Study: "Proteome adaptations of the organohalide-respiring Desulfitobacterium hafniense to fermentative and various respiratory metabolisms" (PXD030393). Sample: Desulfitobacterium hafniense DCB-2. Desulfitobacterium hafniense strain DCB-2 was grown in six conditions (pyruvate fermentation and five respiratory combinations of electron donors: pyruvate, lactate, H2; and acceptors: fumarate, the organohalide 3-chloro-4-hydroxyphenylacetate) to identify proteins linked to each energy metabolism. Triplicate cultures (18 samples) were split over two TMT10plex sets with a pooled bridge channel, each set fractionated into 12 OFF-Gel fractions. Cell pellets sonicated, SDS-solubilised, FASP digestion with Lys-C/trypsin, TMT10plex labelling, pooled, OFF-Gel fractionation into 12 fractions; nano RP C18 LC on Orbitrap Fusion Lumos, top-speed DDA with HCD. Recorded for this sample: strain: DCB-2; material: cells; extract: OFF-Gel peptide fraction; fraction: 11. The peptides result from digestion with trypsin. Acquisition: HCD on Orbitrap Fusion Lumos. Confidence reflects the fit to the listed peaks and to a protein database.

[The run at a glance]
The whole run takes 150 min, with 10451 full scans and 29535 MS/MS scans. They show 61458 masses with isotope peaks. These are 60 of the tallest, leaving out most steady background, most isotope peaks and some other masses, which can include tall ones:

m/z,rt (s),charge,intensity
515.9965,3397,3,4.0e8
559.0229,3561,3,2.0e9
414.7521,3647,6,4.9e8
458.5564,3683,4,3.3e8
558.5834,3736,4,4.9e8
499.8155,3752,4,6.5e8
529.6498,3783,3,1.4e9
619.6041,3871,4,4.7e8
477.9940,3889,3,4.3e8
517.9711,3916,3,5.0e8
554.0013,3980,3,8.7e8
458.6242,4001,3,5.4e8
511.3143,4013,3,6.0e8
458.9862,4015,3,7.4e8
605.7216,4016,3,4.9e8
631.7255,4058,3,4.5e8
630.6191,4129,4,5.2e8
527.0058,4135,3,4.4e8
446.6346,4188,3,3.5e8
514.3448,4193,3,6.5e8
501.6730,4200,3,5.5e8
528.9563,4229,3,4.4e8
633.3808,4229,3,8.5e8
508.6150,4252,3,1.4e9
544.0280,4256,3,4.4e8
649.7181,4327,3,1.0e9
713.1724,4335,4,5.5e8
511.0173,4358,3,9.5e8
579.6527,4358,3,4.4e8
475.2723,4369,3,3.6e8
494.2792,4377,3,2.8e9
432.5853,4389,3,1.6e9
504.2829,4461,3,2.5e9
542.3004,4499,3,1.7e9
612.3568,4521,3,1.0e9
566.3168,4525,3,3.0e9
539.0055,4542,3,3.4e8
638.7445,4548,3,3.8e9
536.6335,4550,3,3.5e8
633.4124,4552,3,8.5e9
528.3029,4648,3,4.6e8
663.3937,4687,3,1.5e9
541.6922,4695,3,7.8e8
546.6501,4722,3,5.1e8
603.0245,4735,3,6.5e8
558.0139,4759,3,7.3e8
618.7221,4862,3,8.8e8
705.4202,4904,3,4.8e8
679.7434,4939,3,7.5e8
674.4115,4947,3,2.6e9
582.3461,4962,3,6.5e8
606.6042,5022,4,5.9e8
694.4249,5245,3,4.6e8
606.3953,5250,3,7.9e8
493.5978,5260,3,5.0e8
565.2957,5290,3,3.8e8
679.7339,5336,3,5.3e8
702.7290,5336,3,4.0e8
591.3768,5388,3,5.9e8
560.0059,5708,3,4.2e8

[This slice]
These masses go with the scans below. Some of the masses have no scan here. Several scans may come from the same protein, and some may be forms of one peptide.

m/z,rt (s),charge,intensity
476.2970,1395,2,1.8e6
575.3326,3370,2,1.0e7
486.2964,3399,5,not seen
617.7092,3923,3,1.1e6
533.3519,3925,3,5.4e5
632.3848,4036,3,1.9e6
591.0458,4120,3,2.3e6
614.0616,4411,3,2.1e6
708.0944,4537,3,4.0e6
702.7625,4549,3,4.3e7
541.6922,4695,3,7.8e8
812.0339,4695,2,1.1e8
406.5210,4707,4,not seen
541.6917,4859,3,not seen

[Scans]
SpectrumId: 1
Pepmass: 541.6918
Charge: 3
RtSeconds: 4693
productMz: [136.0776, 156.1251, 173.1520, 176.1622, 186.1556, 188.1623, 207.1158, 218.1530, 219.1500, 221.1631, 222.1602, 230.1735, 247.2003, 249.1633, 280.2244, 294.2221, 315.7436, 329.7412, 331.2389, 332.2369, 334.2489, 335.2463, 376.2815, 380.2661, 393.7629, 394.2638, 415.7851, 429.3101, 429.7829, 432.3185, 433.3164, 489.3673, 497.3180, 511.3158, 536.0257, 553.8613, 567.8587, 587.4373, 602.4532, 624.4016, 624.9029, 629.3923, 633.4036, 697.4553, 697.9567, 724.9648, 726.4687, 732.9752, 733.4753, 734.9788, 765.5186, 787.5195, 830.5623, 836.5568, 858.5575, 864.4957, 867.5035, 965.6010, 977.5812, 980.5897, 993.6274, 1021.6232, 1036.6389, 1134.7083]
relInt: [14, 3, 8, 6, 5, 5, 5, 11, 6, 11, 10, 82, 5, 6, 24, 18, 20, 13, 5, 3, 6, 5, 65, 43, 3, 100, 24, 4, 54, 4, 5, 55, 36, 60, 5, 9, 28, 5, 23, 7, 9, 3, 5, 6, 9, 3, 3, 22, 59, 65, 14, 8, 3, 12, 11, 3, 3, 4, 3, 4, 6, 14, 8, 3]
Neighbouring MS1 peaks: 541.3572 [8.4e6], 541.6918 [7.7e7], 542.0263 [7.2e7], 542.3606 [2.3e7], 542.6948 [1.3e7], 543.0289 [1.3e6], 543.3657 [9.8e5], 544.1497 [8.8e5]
Peak labels:
immonium Y	136.08
tag ion	230.17
b1++	294.22
b2++	329.74
y1+	376.28
b3++	394.26
b4++	429.78
y2+	489.37
b5++	511.32
b6++	567.86
b1+	587.44
y3+	602.45
b7++	624.40
b7++ M+1	624.90
y4+	765.52
b3+	787.52
a4+	830.56
y5+	836.56
b4+	858.56
y6+	965.60
a5+	993.63
b5+	1021.62
y7+	1036.64
b6+	1134.71
Interpretation: (tmt)-K(tmt)AEAYLLK(tmt)
How sure: 99%

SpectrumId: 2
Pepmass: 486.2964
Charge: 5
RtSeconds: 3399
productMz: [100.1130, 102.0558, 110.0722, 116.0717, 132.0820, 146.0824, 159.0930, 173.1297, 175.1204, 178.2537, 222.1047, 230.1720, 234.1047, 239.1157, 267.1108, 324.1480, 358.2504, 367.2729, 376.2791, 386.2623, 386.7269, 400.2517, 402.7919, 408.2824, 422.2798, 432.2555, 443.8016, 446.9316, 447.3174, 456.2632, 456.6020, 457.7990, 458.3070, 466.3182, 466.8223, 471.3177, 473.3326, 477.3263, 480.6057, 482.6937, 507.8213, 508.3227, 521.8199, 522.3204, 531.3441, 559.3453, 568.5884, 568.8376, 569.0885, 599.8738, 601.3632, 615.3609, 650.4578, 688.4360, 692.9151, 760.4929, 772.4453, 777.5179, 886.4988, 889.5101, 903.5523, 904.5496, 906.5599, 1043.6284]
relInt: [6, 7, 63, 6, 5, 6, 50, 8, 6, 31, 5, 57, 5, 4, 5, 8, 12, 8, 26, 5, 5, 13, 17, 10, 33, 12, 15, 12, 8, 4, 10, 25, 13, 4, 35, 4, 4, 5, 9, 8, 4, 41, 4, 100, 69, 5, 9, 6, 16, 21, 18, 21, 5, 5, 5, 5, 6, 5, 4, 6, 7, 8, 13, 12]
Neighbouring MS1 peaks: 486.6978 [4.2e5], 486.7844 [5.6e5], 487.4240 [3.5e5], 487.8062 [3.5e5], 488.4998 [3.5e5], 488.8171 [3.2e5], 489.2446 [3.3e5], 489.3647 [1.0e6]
Peak labels:
immonium E	102.06
immonium H	110.07
immonium W	159.09
tag ion	230.17
internal HE-CO	239.12
internal HE	267.11
internal WH	324.15
b3++	358.25
y2++	367.27
y1+	376.28
y6+++	400.25
y3++	402.79
b4++	422.28
b8+++	456.26
b5++	457.80
y4-NH3++	458.31
y4++	466.82
parent-H2O^5	482.69
b6++	522.32
y5++	531.34
y6++	599.87
b7++	615.36
y7++	692.92
b6+	1043.63
Interpretation: (tmt)-GK(tmt)AQAEWHEQAK(tmt)K(tmt)
How sure: 99%

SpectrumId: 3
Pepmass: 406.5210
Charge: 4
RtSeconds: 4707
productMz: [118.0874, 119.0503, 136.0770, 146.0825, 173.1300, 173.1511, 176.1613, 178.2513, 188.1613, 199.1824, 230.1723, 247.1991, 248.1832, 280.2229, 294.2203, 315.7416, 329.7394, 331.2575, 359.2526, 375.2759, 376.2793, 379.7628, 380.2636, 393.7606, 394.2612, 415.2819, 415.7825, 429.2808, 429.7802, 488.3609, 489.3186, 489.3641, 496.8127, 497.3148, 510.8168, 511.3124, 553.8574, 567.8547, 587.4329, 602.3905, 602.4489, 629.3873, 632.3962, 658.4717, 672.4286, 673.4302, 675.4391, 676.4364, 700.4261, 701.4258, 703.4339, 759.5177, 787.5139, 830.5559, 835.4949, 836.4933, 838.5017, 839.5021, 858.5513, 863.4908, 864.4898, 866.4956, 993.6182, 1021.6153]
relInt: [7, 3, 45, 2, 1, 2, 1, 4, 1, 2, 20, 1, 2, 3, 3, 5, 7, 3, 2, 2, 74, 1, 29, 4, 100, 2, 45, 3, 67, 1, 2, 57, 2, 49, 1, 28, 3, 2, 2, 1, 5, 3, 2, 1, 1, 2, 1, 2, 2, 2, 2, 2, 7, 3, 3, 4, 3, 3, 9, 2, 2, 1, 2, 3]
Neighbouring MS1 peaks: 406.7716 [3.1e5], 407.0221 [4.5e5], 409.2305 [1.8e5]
Same neutral mass as scan 1, at another charge and at about the same time. Shared peaks include scan 1's b4+, b4++, b5+, b5++, b6++, y1+, y2+ and y3+.
Peak labels:
immonium Y	136.08
tag ion	230.17
b1++	294.22
b2++	329.74
y1-NH3+	359.25
y1+	376.28
b3++	394.26
b4++	429.78
y2+	489.36
b5++	511.31
b6++	567.85
b1+	587.43
y3+	602.45
b2+	658.47
a3+	759.52
b3+	787.51
a4+	830.56
b4+	858.55
a5+	993.62
b5+	1021.62
Interpretation: (tmt)-K(tmt)AEAYLLK(tmt)
How sure: 99%

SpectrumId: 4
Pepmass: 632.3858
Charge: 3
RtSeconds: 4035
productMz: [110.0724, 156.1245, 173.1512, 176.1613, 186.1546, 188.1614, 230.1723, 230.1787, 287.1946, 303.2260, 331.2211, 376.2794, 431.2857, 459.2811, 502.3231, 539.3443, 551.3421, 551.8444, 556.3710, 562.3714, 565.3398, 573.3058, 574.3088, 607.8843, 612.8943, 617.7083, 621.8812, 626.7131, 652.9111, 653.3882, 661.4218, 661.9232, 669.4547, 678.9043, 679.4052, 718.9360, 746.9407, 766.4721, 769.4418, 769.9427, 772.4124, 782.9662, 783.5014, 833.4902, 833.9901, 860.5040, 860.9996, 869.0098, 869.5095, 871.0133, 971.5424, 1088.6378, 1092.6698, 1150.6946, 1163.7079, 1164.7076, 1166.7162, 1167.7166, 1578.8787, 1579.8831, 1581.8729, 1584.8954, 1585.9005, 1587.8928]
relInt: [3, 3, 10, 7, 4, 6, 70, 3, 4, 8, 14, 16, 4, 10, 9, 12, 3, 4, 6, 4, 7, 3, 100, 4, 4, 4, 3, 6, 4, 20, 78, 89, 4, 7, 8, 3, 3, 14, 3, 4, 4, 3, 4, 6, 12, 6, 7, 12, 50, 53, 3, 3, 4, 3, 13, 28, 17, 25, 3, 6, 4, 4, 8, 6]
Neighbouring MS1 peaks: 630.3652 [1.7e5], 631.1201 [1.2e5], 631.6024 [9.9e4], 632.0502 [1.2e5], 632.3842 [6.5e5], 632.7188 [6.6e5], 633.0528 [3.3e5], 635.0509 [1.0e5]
Peak labels:
tag ion	230.17
a1+	303.23
b1+	331.22
y1+	376.28
a2+	431.29
b2+	459.28
y2+	539.34
internal PTK(tmt)	556.37
y5++	562.37
b6++	565.34
b3+	574.31
y6++	612.89
b7++	621.88
parent-NH3+++	626.71
y7-NH3++	652.91
y3+	653.39
y7++	661.42
y7++ M+1	661.92
internal PTK(tmt)I	669.45
b8++	678.90
b8++ M+1	679.41
y8++	718.94
y4+	766.47
b5+	772.41
y9++	782.97
internal PTK(tmt)IN	783.50
Interpretation: (tmt)-TQDPTK(tmt)INYK(tmt)
How sure: 99%

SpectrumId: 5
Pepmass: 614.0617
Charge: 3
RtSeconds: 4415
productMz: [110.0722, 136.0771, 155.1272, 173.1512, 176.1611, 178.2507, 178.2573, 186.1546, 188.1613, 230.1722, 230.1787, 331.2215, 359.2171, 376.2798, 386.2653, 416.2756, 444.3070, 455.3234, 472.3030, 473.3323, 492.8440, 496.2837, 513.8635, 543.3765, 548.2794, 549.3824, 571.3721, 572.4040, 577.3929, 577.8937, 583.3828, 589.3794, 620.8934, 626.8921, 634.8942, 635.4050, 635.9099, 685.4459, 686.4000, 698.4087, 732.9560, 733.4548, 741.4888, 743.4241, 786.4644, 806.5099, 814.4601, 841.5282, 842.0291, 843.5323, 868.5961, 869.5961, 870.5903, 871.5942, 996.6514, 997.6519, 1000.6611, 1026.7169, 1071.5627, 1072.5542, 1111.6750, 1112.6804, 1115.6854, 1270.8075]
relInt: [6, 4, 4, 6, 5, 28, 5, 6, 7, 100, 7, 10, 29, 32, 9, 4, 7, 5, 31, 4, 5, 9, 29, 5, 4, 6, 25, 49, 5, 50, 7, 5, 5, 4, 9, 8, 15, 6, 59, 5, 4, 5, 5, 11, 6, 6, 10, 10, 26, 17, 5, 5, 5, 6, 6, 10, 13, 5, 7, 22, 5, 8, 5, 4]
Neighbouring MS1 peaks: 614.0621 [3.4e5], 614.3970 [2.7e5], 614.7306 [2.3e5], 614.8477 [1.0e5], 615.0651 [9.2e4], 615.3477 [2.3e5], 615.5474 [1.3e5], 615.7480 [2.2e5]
Peak labels:
tag ion	230.17
a1+	331.22
b1+	359.22
y1+	376.28
a2+	444.31
internal PK(tmt)	455.32
b2+	472.30
y5++	513.86
a3+	543.38
y6++	549.38
b3+	571.37
y3+	572.40
y7++	577.89
internal GAPK(tmt)	583.38
y8-NH3++	626.89
b8++	634.89
y8++	635.41
b4+	686.40
b10++	732.96
b10++ M+1	733.45
y10++	741.49
b5+	743.42
a6+	786.46
b6+	814.46
y5+	1026.72
Interpretation: (tmt)-ELVDGAPK(tmt)PVK(tmt)
How sure: 99%

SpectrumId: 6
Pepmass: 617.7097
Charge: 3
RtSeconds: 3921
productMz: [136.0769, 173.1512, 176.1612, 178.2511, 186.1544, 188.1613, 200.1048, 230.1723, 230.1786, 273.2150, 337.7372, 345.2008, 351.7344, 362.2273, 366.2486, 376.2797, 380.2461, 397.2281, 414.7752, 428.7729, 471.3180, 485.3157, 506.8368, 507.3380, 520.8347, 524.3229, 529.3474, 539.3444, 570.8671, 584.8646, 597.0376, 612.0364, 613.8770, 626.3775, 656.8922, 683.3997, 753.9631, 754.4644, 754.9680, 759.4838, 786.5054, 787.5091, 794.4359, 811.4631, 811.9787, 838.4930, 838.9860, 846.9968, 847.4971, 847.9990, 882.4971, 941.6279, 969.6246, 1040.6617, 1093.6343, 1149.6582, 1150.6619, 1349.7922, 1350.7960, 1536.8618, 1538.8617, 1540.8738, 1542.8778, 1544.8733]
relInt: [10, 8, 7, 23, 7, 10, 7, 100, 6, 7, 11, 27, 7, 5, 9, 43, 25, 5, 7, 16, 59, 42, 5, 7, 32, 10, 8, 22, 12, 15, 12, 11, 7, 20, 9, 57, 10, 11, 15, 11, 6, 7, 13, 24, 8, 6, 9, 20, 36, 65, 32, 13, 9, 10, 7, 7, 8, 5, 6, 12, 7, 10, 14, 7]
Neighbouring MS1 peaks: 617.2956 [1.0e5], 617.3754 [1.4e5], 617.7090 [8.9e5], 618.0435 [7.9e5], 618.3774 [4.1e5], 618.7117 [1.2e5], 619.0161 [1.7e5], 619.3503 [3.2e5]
Peak labels:
immonium Y	136.08
internal AQ	200.10
tag ion	230.17
b1+	345.20
b2++	351.73
y1+	376.28
b3++	380.25
y5-H2O++	397.23
b4++	428.77
b5++	485.32
b6++	520.83
y2+	539.34
b7++	584.86
parent-NH3+++	612.04
y3+	626.38
b9++	656.89
y4+	683.40
y10++	753.96
y10++ M+1	754.46
y10++ M+2	754.97
b3+	759.48
y5-NH3+	794.44
y5+	811.46
y6+	882.50
a5+	941.63
b5+	969.62
b6+	1040.66
y9+	1149.66
y9+ M+1	1150.66
Interpretation: (tmt)-DK(tmt)GPIAQGSYK(tmt)
How sure: 99%

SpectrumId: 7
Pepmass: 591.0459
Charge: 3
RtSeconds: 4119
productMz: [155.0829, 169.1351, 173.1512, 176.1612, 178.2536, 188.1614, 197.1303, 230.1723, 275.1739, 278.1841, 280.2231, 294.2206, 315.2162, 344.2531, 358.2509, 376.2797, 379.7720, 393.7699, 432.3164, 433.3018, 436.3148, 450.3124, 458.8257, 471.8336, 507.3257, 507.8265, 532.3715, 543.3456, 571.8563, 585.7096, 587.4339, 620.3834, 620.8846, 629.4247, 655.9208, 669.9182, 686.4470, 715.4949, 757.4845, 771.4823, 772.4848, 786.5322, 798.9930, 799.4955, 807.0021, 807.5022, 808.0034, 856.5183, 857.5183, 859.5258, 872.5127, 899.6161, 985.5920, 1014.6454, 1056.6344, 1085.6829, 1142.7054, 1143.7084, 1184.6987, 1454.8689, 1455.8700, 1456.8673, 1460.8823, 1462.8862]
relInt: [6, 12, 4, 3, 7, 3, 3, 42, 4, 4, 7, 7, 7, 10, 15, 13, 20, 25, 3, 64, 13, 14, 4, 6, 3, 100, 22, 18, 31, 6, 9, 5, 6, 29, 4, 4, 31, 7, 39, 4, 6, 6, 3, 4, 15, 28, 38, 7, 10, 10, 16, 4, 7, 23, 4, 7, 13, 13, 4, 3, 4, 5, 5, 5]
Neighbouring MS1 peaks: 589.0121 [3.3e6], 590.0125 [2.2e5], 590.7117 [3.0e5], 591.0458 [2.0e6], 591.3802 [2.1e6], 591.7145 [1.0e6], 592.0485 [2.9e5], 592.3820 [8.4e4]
Peak labels:
internal GP	155.08
internal PV-CO	169.14
internal PV	197.13
tag ion	230.17
b1++	294.22
y4++	315.22
b2++	358.25
y1+	376.28
b3++	393.77
y2+	433.30
b4++	450.31
b5++	507.83
y3+	532.37
b6++	543.35
b7++	571.86
b1+	587.43
b8++	620.38
b8++ M+1	620.88
y4+	629.42
b9++	669.92
y5+	686.45
b2+	715.49
y6+	757.48
b3+	786.53
y7+	872.51
b4+	899.62
y8+	985.59
b5+	1014.65
y9+	1056.63
b6+	1085.68
b7+	1142.71
b7+ M+1	1143.71
y10+	1184.70
Interpretation: (tmt)-K(tmt)QALDAGPVGK(tmt)
How sure: 99%

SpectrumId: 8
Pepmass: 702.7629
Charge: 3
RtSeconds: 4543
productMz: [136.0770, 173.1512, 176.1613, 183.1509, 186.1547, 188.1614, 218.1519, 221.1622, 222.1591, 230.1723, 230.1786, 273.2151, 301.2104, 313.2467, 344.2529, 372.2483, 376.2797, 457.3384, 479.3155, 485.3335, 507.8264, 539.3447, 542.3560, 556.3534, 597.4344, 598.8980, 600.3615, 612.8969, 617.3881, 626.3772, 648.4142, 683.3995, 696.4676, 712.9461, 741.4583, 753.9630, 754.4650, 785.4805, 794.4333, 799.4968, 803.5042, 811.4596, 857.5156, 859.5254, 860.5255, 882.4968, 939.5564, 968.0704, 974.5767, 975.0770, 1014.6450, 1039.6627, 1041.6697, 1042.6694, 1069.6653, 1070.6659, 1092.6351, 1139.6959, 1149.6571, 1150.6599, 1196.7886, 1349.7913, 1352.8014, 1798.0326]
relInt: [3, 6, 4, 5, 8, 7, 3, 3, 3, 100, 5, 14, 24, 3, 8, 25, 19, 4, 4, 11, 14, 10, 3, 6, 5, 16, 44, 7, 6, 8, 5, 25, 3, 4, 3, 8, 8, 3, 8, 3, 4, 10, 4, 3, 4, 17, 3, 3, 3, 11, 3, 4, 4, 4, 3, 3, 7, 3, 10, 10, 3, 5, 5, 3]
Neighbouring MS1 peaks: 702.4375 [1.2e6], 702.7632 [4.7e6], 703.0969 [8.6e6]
Against scan 6, the neutral mass is about 255.16 Da heavier. Shared peaks include that scan's y1+, y2+, y3+, y4+, y5+, y6+, y9+ and y10++. Moved by the same mass, divided by the ion's charge: that scan's b1+ to 600.36 (b4+ here), b2++ to 479.32 (b5++ here), b3+ to 1014.65 (b6+ here), b3++ to 507.83 (b6++ here), b4++ to 556.35 (b7++ here).
Peak labels:
immonium Y	136.08
tag ion	230.17
a1+	273.22
b1+	301.21
a2+	344.25
b2+	372.25
y1+	376.28
a3+	457.34
b5++	479.32
b3+	485.33
b6++	507.83
y2+	539.34
b7++	556.35
b4+	600.36
b8++	612.90
y3+	626.38
b9++	648.41
y4+	683.40
y10++	753.96
y10++ M+1	754.47
y5-NH3+	794.43
y5+	811.46
y6+	882.50
b6+	1014.65
y8+	1092.64
y9+	1149.66
y9+ M+1	1150.66
Interpretation: (tmt)-AALDK(tmt)GPIAQGSYK(tmt)
How sure: 99%

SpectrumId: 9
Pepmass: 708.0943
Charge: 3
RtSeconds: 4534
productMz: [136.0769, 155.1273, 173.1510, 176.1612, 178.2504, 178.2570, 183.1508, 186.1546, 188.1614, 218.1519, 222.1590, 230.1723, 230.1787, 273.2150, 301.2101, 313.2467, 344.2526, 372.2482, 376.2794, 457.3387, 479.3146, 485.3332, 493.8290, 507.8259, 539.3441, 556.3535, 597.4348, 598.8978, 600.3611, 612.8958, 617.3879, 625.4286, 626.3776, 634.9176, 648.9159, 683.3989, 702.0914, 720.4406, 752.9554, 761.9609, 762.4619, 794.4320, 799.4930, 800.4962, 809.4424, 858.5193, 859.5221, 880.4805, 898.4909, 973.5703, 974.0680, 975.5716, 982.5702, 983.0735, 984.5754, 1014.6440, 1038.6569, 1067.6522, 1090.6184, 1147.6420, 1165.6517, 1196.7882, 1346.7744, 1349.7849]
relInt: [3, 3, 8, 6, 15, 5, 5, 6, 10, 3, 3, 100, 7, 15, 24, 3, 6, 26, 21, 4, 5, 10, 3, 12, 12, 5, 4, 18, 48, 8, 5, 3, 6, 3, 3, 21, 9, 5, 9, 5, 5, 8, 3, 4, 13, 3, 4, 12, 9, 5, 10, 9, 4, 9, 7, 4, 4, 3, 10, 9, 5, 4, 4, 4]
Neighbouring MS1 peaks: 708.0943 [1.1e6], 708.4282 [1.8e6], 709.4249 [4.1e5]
Peak labels: none
Interpretation: unassigned

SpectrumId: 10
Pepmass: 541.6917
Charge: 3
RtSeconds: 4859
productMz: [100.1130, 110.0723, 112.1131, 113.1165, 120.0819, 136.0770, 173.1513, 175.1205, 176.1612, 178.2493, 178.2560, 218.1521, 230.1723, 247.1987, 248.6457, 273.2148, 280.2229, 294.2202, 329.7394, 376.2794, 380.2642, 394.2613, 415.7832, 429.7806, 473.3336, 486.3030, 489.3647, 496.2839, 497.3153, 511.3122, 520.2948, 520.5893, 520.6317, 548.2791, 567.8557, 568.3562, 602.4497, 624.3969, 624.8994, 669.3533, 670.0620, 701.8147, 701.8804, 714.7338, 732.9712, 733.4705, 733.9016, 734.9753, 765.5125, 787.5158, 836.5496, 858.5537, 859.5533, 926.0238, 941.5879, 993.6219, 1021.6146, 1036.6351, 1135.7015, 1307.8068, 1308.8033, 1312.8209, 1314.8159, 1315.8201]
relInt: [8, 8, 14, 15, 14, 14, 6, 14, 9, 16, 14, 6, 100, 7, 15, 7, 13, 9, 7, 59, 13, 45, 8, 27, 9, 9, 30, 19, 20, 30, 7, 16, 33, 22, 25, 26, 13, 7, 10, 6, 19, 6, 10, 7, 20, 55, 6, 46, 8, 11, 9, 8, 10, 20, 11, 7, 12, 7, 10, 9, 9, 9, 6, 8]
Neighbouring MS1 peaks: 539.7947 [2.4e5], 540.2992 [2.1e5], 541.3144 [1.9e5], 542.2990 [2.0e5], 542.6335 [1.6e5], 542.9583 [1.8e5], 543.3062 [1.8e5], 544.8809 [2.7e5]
Same precursor as scan 1, but 3 min later. Recurring here: that scan's b6++, b7++, y1+, y2+, y3+, y4+, y5+ and y7+.
Peak labels:
immonium Y	136.08
tag ion	230.17
b1++	294.22
b2++	329.74
y1+	376.28
b3++	394.26
b4++	429.78
y2+	489.36
b5++	511.31
b6++	567.86
b6++ M+1	568.36
y3+	602.45
b7++	624.40
b7++ M+1	624.90
y4+	765.51
b3+	787.52
y5+	836.55
b4+	858.55
a5+	993.62
b5+	1021.61
y7+	1036.64
Interpretation: (tmt)-K(tmt)AEAYLLK(tmt)
How sure: 99%

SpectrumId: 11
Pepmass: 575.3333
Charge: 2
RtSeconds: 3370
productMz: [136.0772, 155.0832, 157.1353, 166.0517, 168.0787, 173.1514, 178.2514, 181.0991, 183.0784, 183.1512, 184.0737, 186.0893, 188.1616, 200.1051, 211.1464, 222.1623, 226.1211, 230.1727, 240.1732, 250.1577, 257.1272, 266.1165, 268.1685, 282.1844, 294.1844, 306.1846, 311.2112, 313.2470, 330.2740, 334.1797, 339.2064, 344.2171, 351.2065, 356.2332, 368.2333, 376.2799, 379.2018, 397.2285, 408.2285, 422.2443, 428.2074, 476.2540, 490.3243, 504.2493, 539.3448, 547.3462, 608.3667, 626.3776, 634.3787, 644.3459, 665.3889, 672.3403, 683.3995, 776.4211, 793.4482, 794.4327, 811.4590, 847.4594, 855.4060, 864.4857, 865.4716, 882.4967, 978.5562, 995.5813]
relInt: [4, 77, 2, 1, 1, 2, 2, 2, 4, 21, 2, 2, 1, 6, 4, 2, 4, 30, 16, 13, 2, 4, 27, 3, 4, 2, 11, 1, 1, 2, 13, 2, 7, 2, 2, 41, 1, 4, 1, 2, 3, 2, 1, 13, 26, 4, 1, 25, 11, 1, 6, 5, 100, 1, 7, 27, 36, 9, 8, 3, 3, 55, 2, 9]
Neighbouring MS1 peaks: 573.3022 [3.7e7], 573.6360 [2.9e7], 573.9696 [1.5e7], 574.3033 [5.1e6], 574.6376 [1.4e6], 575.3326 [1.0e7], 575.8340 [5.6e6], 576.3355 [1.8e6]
Compared with scan 6, the neutral mass is about 701.46 Da lighter. The peaks in common include that scan's y1+, y2+, y3+, y4+, y5+ and y6+. Shifted by that mass: that scan's b5+ to 268.17 (b3+ here), b6+ to 339.21 (b4+ here).
Peak labels:
immonium Y	136.08
b2+	155.08
internal PI-CO	183.15
internal QG	186.09
internal AQ	200.11
internal PI	211.15
tag ion	230.17
a3+	240.17
b3-H2O+	250.16
internal AQG	257.13
b3+	268.17
internal PIA	282.18
a4+	311.21
b4+	339.21
y1+	376.28
y5-H2O++	397.23
y2+	539.34
y3-H2O+	608.37
y3+	626.38
y4-H2O+	665.39
y4+	683.40
y5-H2O+	793.45
y5-NH3+	794.43
y5+	811.46
y6-H2O+	864.49
y6-NH3+	865.47
y6+	882.50
y7-NH3+	978.56
y7+	995.58
Interpretation: GPIAQGSYK(tmt)
How sure: 99%

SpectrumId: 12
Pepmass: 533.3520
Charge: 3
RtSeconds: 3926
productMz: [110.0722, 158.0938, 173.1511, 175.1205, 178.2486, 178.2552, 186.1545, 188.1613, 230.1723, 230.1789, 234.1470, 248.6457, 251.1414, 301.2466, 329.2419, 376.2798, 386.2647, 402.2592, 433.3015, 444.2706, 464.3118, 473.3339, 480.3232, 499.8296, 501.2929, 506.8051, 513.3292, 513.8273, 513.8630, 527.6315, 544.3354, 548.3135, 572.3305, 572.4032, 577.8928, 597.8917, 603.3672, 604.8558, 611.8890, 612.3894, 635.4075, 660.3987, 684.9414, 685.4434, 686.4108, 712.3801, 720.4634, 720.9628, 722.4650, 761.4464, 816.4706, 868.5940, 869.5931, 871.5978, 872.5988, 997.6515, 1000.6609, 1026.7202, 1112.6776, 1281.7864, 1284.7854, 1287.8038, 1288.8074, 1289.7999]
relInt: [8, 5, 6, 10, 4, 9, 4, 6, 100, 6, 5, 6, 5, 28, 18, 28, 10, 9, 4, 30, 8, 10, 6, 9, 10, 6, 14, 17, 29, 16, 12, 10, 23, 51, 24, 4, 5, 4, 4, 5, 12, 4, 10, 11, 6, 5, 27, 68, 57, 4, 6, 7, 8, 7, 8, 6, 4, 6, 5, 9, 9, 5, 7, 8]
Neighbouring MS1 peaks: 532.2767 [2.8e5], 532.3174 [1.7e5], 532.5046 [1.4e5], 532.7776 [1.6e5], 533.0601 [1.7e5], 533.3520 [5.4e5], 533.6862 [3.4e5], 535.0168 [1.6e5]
Compared with scan 5, this peptide measures about 242.13 Da lighter. Shared peaks include that scan's y1+, y3+, y5+, y5++, y7++ and y8++. Moved by the same mass, divided by the ion's charge: scan 5's b3+ to 329.24 (b1+ here), b4+ to 444.27 (b2+ here), b5+ to 501.29 (b3+ here), b6+ to 572.33 (b4+ here), b8++ to 513.83 (b6++ here).
Peak labels:
tag ion	230.17
a1+	301.25
b1+	329.24
y1+	376.28
b2+	444.27
b3+	501.29
b6++	513.83
y5++	513.86
a4+	544.34
b4+	572.33
y3+	572.40
y7++	577.89
b8++	611.89
b8++ M+1	612.39
y8++	635.41
y5+	1026.72
Interpretation: (tmt)-VDGAPK(tmt)PVK(tmt)
How sure: 99%

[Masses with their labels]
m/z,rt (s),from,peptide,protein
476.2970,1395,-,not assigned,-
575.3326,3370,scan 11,GPIAQGSYK(tmt),"Major membrane immunogen, membrane-anchored lipoprotein (B8FP30)"
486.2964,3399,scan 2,(tmt)-GK(tmt)AQAEWHEQAK(tmt)K(tmt),"Major membrane immunogen, membrane-anchored lipoprotein (B8FP30)"
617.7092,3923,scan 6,(tmt)-DK(tmt)GPIAQGSYK(tmt),"Major membrane immunogen, membrane-anchored lipoprotein (B8FP30)"
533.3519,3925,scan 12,(tmt)-VDGAPK(tmt)PVK(tmt),rplL
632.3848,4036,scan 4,(tmt)-TQDPTK(tmt)INYK(tmt),"Major membrane immunogen, membrane-anchored lipoprotein (B8FP30)"
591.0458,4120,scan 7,(tmt)-K(tmt)QALDAGPVGK(tmt),"Major membrane immunogen, membrane-anchored lipoprotein (B8FP30)"
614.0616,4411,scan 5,(tmt)-ELVDGAPK(tmt)PVK(tmt),rplL
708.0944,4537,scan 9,not assigned,-
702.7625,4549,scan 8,(tmt)-AALDK(tmt)GPIAQGSYK(tmt),"Major membrane immunogen, membrane-anchored lipoprotein (B8FP30)"
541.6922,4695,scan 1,(tmt)-K(tmt)AEAYLLK(tmt),"Major membrane immunogen, membrane-anchored lipoprotein (B8FP30)"
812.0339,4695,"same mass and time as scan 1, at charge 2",(tmt)-K(tmt)AEAYLLK(tmt),"Major membrane immunogen, membrane-anchored lipoprotein (B8FP30)"
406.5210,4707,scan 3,(tmt)-K(tmt)AEAYLLK(tmt),"Major membrane immunogen, membrane-anchored lipoprotein (B8FP30)"
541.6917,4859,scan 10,(tmt)-K(tmt)AEAYLLK(tmt),"Major membrane immunogen, membrane-anchored lipoprotein (B8FP30)"

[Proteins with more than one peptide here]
- Scans 1, 2, 3, 4, 6, 7, 8, 10 and 11: 7 peptides of Major membrane immunogen, membrane-anchored lipoprotein (Dhaf_1503, B8FP30). These scans cover residues 156-166, 230-249, 284-297 and 375-384 of its 415 residues.
- Scans 5 and 12: 2 peptides of Large ribosomal subunit protein bL12 (rplL, B8G1V3). These scans cover residues 89-99 of its 124 residues.